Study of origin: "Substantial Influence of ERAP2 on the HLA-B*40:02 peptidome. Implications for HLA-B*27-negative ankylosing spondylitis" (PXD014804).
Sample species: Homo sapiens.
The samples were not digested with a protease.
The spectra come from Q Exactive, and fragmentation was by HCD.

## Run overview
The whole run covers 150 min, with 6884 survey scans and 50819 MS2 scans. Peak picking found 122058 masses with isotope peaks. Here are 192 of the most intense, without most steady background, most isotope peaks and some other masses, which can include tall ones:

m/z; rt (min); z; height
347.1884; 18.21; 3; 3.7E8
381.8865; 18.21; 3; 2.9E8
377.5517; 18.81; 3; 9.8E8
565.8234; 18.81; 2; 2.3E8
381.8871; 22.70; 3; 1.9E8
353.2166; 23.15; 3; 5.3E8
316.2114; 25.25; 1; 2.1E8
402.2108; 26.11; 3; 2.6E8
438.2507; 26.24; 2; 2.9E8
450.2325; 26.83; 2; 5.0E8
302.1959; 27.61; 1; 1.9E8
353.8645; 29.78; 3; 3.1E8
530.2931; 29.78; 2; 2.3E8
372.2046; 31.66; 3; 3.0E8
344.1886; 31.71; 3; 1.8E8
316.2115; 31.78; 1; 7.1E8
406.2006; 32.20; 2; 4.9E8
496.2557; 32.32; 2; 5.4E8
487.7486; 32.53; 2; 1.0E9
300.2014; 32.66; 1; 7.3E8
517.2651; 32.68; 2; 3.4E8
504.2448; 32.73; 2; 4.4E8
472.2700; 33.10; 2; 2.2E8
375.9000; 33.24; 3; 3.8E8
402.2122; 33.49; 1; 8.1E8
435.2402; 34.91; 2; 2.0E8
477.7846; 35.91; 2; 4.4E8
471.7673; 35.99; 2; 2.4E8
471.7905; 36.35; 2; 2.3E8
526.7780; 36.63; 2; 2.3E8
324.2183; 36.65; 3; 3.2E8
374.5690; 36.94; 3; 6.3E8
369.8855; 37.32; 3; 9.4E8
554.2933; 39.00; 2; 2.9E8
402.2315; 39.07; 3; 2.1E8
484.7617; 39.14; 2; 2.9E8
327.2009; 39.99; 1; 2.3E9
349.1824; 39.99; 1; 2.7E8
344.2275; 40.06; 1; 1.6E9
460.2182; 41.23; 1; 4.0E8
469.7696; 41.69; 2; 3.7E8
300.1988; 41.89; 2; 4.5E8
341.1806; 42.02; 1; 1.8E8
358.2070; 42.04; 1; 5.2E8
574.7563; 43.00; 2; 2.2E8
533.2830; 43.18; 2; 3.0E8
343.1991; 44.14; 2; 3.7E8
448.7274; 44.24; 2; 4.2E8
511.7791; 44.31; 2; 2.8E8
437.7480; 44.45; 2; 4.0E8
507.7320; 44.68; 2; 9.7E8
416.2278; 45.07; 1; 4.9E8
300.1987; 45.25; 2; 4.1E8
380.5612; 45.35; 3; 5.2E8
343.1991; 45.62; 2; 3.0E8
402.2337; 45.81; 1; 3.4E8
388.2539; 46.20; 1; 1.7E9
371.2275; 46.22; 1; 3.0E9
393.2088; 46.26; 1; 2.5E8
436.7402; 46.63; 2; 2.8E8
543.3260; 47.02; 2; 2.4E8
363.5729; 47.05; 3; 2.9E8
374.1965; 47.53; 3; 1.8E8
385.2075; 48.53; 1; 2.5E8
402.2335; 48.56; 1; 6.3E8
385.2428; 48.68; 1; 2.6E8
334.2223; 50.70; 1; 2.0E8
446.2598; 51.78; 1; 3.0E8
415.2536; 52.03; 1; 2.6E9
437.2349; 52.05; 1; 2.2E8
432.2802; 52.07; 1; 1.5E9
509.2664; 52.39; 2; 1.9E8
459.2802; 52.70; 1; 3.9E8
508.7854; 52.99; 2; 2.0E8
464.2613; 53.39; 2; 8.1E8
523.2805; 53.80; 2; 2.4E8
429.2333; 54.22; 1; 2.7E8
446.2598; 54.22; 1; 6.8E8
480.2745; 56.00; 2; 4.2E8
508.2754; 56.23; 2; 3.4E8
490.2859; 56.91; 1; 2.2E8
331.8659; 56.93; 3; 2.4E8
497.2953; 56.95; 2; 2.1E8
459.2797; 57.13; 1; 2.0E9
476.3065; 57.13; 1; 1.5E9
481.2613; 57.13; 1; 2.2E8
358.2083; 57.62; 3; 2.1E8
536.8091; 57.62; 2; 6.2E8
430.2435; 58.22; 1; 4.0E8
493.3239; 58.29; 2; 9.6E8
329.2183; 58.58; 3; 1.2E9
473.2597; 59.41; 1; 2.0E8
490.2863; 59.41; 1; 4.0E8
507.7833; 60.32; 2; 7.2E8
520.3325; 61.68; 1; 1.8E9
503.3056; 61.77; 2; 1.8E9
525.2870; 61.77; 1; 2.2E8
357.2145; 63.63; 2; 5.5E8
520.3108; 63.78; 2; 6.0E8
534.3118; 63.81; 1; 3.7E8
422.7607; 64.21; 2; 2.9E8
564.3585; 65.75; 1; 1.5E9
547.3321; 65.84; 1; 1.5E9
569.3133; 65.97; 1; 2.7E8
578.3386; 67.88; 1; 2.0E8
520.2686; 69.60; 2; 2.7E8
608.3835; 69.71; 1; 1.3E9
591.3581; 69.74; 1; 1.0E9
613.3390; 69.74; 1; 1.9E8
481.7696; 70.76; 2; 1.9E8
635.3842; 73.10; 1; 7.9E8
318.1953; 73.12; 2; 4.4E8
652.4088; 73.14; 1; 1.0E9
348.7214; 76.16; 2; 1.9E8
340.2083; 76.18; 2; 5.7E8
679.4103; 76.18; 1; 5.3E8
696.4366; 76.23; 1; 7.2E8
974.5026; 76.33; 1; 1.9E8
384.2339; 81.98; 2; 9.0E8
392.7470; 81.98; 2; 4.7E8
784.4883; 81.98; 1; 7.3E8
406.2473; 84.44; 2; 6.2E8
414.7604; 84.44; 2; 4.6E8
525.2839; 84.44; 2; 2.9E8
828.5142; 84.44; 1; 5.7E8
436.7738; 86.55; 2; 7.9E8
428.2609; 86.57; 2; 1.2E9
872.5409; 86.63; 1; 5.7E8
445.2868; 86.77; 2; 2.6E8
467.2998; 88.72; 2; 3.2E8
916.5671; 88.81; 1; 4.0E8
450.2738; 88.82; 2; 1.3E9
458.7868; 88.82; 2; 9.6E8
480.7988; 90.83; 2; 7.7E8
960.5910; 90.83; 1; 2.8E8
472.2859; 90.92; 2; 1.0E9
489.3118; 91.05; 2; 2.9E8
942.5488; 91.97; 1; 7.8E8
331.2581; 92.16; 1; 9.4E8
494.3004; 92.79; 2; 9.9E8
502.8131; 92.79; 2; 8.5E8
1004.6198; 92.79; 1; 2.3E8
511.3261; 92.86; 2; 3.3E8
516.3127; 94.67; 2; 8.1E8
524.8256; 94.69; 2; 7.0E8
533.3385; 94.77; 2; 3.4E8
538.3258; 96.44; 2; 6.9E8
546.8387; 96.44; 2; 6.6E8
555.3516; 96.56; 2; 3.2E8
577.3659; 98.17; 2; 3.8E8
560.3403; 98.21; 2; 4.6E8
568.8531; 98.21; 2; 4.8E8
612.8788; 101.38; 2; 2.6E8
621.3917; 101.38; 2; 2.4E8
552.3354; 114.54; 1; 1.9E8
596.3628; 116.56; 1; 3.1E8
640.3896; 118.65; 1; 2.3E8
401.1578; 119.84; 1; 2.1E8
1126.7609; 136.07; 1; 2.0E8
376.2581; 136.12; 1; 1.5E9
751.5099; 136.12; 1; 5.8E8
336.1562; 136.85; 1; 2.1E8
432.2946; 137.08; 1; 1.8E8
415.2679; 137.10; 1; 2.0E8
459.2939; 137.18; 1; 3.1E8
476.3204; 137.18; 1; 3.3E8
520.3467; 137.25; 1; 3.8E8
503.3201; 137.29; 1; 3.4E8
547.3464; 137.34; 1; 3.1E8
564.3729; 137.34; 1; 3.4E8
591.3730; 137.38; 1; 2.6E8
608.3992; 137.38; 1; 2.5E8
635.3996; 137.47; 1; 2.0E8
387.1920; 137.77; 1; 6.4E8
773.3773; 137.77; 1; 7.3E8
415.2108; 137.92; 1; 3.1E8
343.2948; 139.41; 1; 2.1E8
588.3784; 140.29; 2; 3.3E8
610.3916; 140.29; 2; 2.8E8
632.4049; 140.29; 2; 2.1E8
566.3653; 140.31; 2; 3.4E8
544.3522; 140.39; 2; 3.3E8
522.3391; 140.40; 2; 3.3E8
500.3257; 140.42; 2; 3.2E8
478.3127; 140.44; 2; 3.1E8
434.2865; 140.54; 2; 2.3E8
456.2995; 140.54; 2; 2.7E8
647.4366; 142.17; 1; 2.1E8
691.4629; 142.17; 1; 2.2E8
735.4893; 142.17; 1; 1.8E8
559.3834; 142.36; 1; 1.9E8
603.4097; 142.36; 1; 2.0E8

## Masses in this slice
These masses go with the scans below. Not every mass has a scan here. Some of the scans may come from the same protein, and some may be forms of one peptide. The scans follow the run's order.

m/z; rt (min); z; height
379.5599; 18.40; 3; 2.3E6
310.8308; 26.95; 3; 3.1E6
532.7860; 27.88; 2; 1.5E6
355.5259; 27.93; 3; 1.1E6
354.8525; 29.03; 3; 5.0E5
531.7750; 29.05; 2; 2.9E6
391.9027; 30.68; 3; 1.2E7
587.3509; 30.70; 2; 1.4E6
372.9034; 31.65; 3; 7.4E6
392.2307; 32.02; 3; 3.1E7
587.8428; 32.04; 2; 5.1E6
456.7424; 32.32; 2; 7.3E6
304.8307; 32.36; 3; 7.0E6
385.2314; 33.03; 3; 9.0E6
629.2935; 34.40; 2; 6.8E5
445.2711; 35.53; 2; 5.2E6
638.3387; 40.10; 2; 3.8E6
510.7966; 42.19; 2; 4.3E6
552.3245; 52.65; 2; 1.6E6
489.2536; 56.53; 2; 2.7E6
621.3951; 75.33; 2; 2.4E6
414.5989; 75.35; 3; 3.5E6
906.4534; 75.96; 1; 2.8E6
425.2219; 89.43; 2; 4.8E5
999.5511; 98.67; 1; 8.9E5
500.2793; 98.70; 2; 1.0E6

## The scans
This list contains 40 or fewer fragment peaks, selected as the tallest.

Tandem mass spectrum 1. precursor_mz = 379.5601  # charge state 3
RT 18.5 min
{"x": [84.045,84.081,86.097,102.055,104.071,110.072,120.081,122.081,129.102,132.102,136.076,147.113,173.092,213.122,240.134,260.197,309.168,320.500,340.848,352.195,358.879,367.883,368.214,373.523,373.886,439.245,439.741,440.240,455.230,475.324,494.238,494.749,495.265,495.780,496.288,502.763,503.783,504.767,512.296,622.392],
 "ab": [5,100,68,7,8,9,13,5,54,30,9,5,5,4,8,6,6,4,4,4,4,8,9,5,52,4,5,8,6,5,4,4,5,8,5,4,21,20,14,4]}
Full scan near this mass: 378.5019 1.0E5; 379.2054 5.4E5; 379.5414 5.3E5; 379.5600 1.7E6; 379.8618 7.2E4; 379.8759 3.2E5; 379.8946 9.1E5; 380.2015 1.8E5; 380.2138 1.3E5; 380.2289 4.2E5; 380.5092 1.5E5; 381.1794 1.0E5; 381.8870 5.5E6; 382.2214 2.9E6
Possible sequences: {"KEKEFSKKL": 0.99}
Peak identities:
imm. E-H2O: 84.045
imm. K-NH3: 84.081
imm. L/I: 86.097
imm. E: 102.055
imm. F: 120.081
y1: 132.102
b2-H2O: 240.134
y2: 260.197
p-NH3(3+): 373.886
b7(2+): 439.245
y4: 475.324
y8-H2O(2+): 495.780
y5: 622.392

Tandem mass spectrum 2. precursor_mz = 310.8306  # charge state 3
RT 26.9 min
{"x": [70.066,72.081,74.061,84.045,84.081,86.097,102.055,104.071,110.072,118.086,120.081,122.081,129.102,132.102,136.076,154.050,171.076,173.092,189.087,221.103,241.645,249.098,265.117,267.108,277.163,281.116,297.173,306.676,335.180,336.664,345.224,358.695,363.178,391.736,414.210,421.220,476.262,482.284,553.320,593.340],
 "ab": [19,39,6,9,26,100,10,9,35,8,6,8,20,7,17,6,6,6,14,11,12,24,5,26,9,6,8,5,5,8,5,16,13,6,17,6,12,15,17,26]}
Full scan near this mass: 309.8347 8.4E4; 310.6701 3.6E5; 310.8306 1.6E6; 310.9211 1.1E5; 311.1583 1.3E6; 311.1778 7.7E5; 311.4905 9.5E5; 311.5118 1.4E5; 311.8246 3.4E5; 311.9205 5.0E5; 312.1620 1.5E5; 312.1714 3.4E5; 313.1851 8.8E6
Possible sequences: {"AEHPAGHLV": 0.60, "none of these": 0.40}
Peak identities:
imm. P: 70.066
imm. V: 72.081
imm. E-H2O: 84.045
imm. L/I: 86.097
imm. E: 102.055
imm. H: 110.072
y1: 118.086
a2: 173.092
int EH-H2O: 249.098
int EH: 267.108
y6(2+): 297.173
int HPAG: 363.178
y8-H2O(2+): 421.220
int PAGHL: 476.262
y6: 593.340

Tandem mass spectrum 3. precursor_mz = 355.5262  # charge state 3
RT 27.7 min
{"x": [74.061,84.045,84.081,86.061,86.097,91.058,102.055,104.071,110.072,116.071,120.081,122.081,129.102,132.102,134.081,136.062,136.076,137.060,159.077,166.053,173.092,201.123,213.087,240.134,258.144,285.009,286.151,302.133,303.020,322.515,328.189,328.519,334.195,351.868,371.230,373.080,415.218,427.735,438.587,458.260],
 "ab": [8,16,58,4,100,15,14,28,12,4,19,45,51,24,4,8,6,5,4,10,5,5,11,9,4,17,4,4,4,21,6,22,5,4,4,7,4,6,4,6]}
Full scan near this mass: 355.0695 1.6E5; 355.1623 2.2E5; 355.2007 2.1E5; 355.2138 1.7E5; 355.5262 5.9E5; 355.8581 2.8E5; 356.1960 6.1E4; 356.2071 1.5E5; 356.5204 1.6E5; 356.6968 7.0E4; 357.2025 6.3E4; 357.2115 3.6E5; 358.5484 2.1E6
Possible sequences: {"KELSKIAEM[Oxidation]": 0.95}
Peak identities:
imm. E-H2O: 84.045
imm. K-NH3: 84.081
imm. L/I: 86.097
imm. E: 102.055
y1: 166.053
b2-H2O: 240.134
b2: 258.144
y3-CH4SO: 302.133
p-CH4SO(3+): 334.195
b3: 371.230
y4-CH4SO: 415.218
b4: 458.260

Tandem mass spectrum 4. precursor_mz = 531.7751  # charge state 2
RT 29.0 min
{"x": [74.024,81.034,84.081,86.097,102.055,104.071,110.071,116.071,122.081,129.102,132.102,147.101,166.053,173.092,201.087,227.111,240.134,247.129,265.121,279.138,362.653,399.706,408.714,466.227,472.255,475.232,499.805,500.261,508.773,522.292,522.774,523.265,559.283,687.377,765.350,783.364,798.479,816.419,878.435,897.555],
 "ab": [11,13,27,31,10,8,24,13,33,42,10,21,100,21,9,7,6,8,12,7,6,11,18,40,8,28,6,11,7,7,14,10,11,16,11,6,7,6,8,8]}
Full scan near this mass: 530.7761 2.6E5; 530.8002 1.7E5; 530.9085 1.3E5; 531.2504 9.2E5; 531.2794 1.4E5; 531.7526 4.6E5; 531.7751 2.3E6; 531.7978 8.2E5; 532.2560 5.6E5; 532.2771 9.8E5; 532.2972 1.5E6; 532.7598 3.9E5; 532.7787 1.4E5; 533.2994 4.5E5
Possible sequences: {"RESVSKEDL": 0.90}
Peak identities:
imm. K-NH3: 84.081
imm. L/I: 86.097
imm. E: 102.055
y1: 132.102
y2: 247.129
b7-H2O(2+): 399.706
b7(2+): 408.714
b8(2+): 466.227
b4: 472.255
p-H2O(2+): 522.774
p-NH3(2+): 523.265
b5: 559.283
b6: 687.377
b7: 816.419

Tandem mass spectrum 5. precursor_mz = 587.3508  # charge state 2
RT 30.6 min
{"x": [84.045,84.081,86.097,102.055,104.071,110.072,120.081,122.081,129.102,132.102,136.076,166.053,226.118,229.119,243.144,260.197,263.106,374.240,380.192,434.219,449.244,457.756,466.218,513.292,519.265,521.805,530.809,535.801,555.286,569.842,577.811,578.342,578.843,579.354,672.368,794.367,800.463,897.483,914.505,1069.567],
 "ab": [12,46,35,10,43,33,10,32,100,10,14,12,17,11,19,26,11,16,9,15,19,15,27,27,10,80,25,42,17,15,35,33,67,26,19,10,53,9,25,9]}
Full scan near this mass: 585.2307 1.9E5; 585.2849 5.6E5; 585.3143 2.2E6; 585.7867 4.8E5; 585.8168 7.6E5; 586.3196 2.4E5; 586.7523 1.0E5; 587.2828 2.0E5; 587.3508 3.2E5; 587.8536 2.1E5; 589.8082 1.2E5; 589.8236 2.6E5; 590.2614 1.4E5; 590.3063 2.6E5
Possible sequences: {"REVSSLKNKL": 0.90}
Peak identities:
imm. E-H2O: 84.045
imm. K-NH3: 84.081
imm. L/I: 86.097
imm. E: 102.055
y1: 132.102
int EV: 229.119
int KN: 243.144
y2: 260.197
y3: 374.240
b8-NH3(2+): 449.244
b8(2+): 457.756
b9-NH3(2+): 513.292
b9(2+): 521.805
p-H2O(2+): 578.342
p-NH3(2+): 578.843
b6: 672.368
b7: 800.463
b8-NH3: 897.483
b8: 914.505

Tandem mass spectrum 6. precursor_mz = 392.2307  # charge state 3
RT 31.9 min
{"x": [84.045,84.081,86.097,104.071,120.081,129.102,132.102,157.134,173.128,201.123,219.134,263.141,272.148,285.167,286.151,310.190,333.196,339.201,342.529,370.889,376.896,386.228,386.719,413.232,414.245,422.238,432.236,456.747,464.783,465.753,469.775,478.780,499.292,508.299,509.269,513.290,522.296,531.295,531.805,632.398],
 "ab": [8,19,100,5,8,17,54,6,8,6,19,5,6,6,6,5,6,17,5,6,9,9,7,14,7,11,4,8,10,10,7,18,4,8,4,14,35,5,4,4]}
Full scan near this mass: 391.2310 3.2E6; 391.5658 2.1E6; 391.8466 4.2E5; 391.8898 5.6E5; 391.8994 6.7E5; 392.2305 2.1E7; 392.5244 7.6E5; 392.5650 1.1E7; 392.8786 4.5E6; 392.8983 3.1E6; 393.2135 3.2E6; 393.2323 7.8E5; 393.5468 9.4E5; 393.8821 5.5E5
Possible sequences: {"REKETKALSL": 0.99}
Peak identities:
imm. E-H2O: 84.045
imm. K-NH3: 84.081
imm. L/I: 86.097
y1: 132.102
y2-H2O: 201.123
y2: 219.134
b4-H2O(2+): 263.141
b4(2+): 272.148
b2: 286.151
p-H2O(3+): 386.228
b6(2+): 386.719
b7-H2O(2+): 413.232
b3: 414.245
b7(2+): 422.238
b8-H2O(2+): 469.775
b8(2+): 478.780
b9-H2O(2+): 513.290
b9(2+): 522.296
y6: 632.398

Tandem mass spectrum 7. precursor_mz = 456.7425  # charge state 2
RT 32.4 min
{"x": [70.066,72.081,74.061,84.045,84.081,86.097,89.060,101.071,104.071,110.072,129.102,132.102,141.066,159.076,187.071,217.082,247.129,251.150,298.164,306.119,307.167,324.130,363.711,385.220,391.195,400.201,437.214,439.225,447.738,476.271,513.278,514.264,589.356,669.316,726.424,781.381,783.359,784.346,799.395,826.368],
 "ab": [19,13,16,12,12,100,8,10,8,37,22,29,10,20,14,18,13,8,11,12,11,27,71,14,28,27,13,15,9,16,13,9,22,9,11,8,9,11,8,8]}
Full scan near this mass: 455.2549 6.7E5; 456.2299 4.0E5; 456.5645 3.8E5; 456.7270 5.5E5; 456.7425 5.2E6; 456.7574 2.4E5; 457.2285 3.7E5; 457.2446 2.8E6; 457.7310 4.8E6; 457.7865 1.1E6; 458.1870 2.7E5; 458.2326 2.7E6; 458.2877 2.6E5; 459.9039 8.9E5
Possible sequences: {"GEHLKTDL": 0.99}
Peak identities:
imm. T: 74.061
imm. E-H2O: 84.045
imm. K-NH3: 84.081
imm. L/I: 86.097
imm. H: 110.072
y1: 132.102
a2: 159.076
b2: 187.071
int TD: 217.082
y2: 247.129
int HL: 251.150
b3-H2O: 306.119
b3: 324.130
y6(2+): 363.711
b7(2+): 391.195
b4: 437.214
p-H2O(2+): 447.738
y4: 476.271
y5: 589.356
b7: 781.381

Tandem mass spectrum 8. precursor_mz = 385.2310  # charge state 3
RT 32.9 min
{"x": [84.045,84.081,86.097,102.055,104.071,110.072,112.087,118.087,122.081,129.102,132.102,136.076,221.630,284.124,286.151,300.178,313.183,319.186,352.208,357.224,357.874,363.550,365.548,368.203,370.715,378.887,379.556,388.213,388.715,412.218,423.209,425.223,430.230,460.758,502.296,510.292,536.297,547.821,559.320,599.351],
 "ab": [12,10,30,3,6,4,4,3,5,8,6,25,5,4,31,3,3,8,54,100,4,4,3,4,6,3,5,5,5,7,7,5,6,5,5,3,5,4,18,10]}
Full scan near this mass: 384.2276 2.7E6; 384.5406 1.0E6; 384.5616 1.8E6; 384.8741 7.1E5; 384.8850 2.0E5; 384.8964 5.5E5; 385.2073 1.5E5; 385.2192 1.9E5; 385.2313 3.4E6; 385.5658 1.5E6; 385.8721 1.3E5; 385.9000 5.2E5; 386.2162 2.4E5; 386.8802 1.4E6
Possible sequences: {"RERIPERVV": 0.99}
Peak identities:
imm. E-H2O: 84.045
imm. L/I: 86.097
imm. E: 102.055
imm. R-NH3: 112.087
y1: 118.087
b3(2+): 221.630
b2: 286.151
y5(2+): 300.178
p-NH3(3+): 379.556
b3-NH3: 425.223
b7-NH3(2+): 460.758
y4: 502.296
b8-NH3(2+): 510.292
y5: 599.351

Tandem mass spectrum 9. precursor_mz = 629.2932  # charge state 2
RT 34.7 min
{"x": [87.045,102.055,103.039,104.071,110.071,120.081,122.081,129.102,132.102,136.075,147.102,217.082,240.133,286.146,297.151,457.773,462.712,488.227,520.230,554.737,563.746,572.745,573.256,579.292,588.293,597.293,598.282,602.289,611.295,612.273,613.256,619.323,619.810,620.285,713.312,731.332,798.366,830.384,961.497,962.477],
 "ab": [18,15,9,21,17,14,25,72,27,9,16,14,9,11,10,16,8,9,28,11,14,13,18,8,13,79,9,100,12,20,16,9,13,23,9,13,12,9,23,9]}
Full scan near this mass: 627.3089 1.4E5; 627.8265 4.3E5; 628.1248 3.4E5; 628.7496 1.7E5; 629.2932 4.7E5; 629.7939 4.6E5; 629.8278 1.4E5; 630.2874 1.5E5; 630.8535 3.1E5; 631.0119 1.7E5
Possible sequences: {"REFM[Oxidation]KDTDSI": 0.70, "none of these": 0.30}
Peak identities:
imm. E: 102.055
imm. F: 120.081
y1: 132.102
b7(2+): 462.712
b8(2+): 520.230
b9-H2O(2+): 554.737
b9(2+): 563.746
p-CH4SO(2+): 597.293
p-H2O(2+): 620.285

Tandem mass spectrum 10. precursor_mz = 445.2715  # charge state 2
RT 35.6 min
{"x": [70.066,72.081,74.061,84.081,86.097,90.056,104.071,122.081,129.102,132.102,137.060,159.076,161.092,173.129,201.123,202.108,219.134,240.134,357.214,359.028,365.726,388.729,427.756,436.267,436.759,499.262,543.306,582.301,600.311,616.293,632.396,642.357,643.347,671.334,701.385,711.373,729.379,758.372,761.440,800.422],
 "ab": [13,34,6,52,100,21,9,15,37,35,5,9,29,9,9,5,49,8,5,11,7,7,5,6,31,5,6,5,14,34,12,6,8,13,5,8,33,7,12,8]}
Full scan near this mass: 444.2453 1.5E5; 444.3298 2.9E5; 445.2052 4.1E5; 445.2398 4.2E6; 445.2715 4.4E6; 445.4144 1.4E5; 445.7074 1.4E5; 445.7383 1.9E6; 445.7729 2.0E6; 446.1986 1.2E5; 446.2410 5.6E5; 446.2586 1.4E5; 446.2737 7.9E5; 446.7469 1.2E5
Compared with scan 6, this peptide measures about 285.14 Da lighter. Shared peaks include scan 6's y1, y2 and y6.
Possible sequences: {"KETKALSL": 0.99}
Peak identities:
imm. T: 74.061
imm. K-NH3: 84.081
imm. L/I: 86.097
y1: 132.102
y2-H2O: 201.123
y2: 219.134
b2-H2O: 240.134
p-H2O(2+): 436.267
p-NH3(2+): 436.759
y6: 632.396
y7: 761.440

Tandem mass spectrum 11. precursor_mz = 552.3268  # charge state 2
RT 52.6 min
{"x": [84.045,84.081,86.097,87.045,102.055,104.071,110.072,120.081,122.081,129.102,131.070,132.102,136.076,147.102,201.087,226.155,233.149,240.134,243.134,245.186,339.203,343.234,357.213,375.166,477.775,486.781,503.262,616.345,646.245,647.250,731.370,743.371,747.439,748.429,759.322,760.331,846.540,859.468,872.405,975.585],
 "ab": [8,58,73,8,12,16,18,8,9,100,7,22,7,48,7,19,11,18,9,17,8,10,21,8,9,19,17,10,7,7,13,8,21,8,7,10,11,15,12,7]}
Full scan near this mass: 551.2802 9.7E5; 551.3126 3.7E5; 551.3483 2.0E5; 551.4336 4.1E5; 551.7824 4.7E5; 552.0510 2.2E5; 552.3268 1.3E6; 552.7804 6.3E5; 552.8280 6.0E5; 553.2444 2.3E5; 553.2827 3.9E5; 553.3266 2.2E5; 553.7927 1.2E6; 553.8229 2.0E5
Possible sequences: {"KEVPNYKLI": 0.99}
Peak identities:
imm. E-H2O: 84.045
imm. K-NH3: 84.081
imm. L/I: 86.097
imm. E: 102.055
y1: 132.102
imm. Y: 136.076
b2-H2O: 240.134
y2: 245.186
b3-H2O: 339.203
b3: 357.213
int PNY: 375.166
b8-H2O(2+): 477.775
b8(2+): 486.781
int PNYK: 503.262
int PNYKL: 616.345
b6: 731.370
y6: 747.439
b7: 859.468

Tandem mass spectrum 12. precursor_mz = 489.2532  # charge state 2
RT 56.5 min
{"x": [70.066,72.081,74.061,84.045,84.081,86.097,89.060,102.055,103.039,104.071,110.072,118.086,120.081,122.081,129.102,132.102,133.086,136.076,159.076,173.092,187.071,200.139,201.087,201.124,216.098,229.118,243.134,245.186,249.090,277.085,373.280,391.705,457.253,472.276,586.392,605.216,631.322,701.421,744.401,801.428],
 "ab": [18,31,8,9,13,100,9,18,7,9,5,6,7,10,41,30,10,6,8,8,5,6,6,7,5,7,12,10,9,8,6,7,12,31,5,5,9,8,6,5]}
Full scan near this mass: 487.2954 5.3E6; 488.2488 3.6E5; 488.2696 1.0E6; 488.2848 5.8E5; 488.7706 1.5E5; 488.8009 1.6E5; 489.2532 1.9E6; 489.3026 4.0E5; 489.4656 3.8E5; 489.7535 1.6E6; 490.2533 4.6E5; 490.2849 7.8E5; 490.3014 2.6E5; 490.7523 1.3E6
Possible sequences: {"M[Oxidation]EDGGVKLL": 0.99}
Peak identities:
imm. V: 72.081
imm. E-H2O: 84.045
imm. K-NH3: 84.081
imm. L/I: 86.097
imm. E: 102.055
y1: 132.102
y2: 245.186
a2: 249.090
b2: 277.085
y3: 373.280
p-CH4SO(2+): 457.253
y6: 586.392
y7: 701.421

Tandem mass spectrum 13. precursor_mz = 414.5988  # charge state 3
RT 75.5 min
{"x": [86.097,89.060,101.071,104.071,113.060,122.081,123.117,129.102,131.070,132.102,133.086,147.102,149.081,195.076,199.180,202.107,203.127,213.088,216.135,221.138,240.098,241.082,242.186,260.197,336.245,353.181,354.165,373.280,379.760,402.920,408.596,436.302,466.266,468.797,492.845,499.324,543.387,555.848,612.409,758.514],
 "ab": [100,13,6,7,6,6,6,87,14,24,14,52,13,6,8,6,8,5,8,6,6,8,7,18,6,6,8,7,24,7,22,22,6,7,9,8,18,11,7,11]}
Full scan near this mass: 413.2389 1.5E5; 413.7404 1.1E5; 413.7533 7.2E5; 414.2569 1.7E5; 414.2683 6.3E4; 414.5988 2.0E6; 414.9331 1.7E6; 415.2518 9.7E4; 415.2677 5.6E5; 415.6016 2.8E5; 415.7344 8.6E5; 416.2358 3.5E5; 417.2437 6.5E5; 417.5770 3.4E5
Possible sequences: {"QELLSKGLIKL": 0.99}
Peak identities:
imm. L/I: 86.097
a1: 101.071
y1: 132.102
int SK: 216.135
b2-H2O: 240.098
b2-NH3: 241.082
y2-H2O: 242.186
y2: 260.197
y6(2+): 336.245
b3-H2O: 353.181
b3-NH3: 354.165
y3: 373.280
y7(2+): 379.760
p-H2O(3+): 408.596
y8(2+): 436.302
b4-H2O: 466.266
y9(2+): 492.845
y5: 543.387
b10(2+): 555.848
y7: 758.514

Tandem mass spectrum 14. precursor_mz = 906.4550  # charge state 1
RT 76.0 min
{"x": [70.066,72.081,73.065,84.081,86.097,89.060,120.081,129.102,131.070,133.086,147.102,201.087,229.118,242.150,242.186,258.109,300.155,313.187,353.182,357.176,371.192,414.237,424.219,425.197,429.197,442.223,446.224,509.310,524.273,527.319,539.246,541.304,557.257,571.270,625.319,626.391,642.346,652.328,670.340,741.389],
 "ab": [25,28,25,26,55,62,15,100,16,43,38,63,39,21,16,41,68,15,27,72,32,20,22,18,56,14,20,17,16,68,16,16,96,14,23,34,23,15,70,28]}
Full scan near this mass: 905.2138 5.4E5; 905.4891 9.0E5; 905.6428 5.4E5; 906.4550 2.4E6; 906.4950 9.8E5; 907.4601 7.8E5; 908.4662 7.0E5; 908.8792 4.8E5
Possible sequences: {"AEVEQIAF": 0.40, "AEVEQLAF": 0.40, "VEAEQLFA": 0.20}
Peak identities for the leading candidate:
imm. V: 72.081
imm. L/I: 86.097
imm. F: 120.081
b2: 201.087
b3: 300.155
int QIA: 313.187
int EQI-H2O: 353.182
int VEQ: 357.176
int EQI: 371.192
b4: 429.197
b5-H2O: 539.246
b5: 557.257
a6: 642.346
b6-H2O: 652.328
b6: 670.340

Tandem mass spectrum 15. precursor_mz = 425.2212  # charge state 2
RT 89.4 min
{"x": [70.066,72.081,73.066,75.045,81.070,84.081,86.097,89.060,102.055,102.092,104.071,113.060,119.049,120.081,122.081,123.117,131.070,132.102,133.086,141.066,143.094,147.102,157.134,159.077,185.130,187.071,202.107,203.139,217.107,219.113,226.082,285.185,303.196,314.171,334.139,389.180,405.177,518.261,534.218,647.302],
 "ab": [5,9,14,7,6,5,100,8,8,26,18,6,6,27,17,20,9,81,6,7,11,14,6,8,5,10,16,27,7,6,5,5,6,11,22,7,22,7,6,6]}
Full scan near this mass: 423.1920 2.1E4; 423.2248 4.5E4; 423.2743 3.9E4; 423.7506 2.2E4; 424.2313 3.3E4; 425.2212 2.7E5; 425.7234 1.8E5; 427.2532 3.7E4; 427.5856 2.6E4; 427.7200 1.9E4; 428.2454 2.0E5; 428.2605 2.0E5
Possible sequences: {"ADFAIEAL": 0.65, "ADFALEAL": 0.30}
Peak identities for the leading candidate:
imm. L/I: 86.097
imm. E: 102.055
imm. F: 120.081
y1: 132.102
a2: 159.077
y2-H2O: 185.130
b2: 187.071
y2: 203.139
int FA: 219.113
y3-H2O: 314.171
b3: 334.139
b4: 405.177
b5: 518.261
b6: 647.302

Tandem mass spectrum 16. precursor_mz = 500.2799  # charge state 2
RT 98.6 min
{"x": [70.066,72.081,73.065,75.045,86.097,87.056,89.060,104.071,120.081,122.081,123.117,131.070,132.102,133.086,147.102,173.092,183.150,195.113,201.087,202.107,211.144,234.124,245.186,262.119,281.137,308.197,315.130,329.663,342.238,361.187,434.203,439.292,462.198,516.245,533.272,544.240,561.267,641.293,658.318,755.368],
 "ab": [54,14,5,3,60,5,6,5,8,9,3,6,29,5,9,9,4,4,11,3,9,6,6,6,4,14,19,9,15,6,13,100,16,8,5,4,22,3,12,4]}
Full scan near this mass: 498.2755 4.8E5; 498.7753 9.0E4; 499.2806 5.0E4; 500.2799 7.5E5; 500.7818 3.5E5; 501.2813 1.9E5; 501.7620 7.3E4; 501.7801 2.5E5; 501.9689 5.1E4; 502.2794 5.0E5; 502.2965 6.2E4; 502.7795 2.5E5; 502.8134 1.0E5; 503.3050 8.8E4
Possible sequences: {"AENFVPPLL": 0.99}
Peak identities:
imm. P: 70.066
imm. V: 72.081
imm. L/I: 86.097
imm. N: 87.056
imm. F: 120.081
y1: 132.102
a2: 173.092
int PL-CO: 183.150
int PP: 195.113
b2: 201.087
int PL: 211.144
int NF-CO: 234.124
y2: 245.186
int NF: 262.119
int PPL: 308.197
b3: 315.130
y3: 342.238
int NFV: 361.187
a4: 434.203
y4: 439.292
b4: 462.198
a5: 533.272
b5-NH3: 544.240
b5: 561.267
b6-NH3: 641.293
b6: 658.318
b7: 755.368

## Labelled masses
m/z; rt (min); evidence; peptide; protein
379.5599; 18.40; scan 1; KEKEFSKKL; ATRIP
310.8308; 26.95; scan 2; AEHPAGHLV (uncertain); PUM3, if the peptide is right
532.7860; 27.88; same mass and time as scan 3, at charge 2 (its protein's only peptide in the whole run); KELSKIAEM[Oxidation]; TLR1 (rests on one peptide)
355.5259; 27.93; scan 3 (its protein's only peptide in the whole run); KELSKIAEM[Oxidation]; TLR1 (rests on one peptide)
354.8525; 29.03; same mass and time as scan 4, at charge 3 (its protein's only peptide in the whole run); RESVSKEDL; PANK3 (rests on one peptide)
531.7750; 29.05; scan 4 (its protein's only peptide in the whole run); RESVSKEDL; PANK3 (rests on one peptide)
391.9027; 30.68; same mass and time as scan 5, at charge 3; REVSSLKNKL; MYH9
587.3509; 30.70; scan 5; REVSSLKNKL; MYH9
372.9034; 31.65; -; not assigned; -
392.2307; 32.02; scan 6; REKETKALSL; MYH9 (or a close relative)
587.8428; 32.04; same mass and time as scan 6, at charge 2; REKETKALSL; MYH9 (or a close relative)
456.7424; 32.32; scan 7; GEHLKTDL; MYH9
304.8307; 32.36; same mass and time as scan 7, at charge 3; GEHLKTDL; MYH9
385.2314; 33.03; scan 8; RERIPERVV; CAT
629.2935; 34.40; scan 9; REFM[Oxidation]KDTDSI (uncertain); XPO1, if the peptide is right
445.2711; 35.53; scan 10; KETKALSL; MYH9 (or a close relative)
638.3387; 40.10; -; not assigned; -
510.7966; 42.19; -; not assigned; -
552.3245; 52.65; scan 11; KEVPNYKLI; RPS25
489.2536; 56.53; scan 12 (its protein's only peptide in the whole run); M[Oxidation]EDGGVKLL; CCZ1 (rests on one peptide)
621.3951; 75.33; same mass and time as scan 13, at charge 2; QELLSKGLIKL; RPS25
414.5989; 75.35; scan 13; QELLSKGLIKL; RPS25
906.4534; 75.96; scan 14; AEVEQIAF (only a guess); CAT, if the peptide is right
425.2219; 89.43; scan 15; ADFAIEAL (I or L uncertain); MYH9 (or a close relative)
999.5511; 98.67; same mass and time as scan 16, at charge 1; AENFVPPLL; XPO1
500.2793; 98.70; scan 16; AENFVPPLL; XPO1

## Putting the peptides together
- Scans 5, 6, 7, 10 and 15: 5 peptides of Myosin-9 (MYH9, P35579). These scans cover residues 285-292, 410-417, 1472-1481 and 1912-1921 of its 1960 residues. 3 of the peptides could also come from a close relative.
- Scans 11 and 13: 2 peptides of Small ribosomal subunit protein eS25 (RPS25, P62851). These scans cover residues 60-68 and 89-99 of its 125 residues.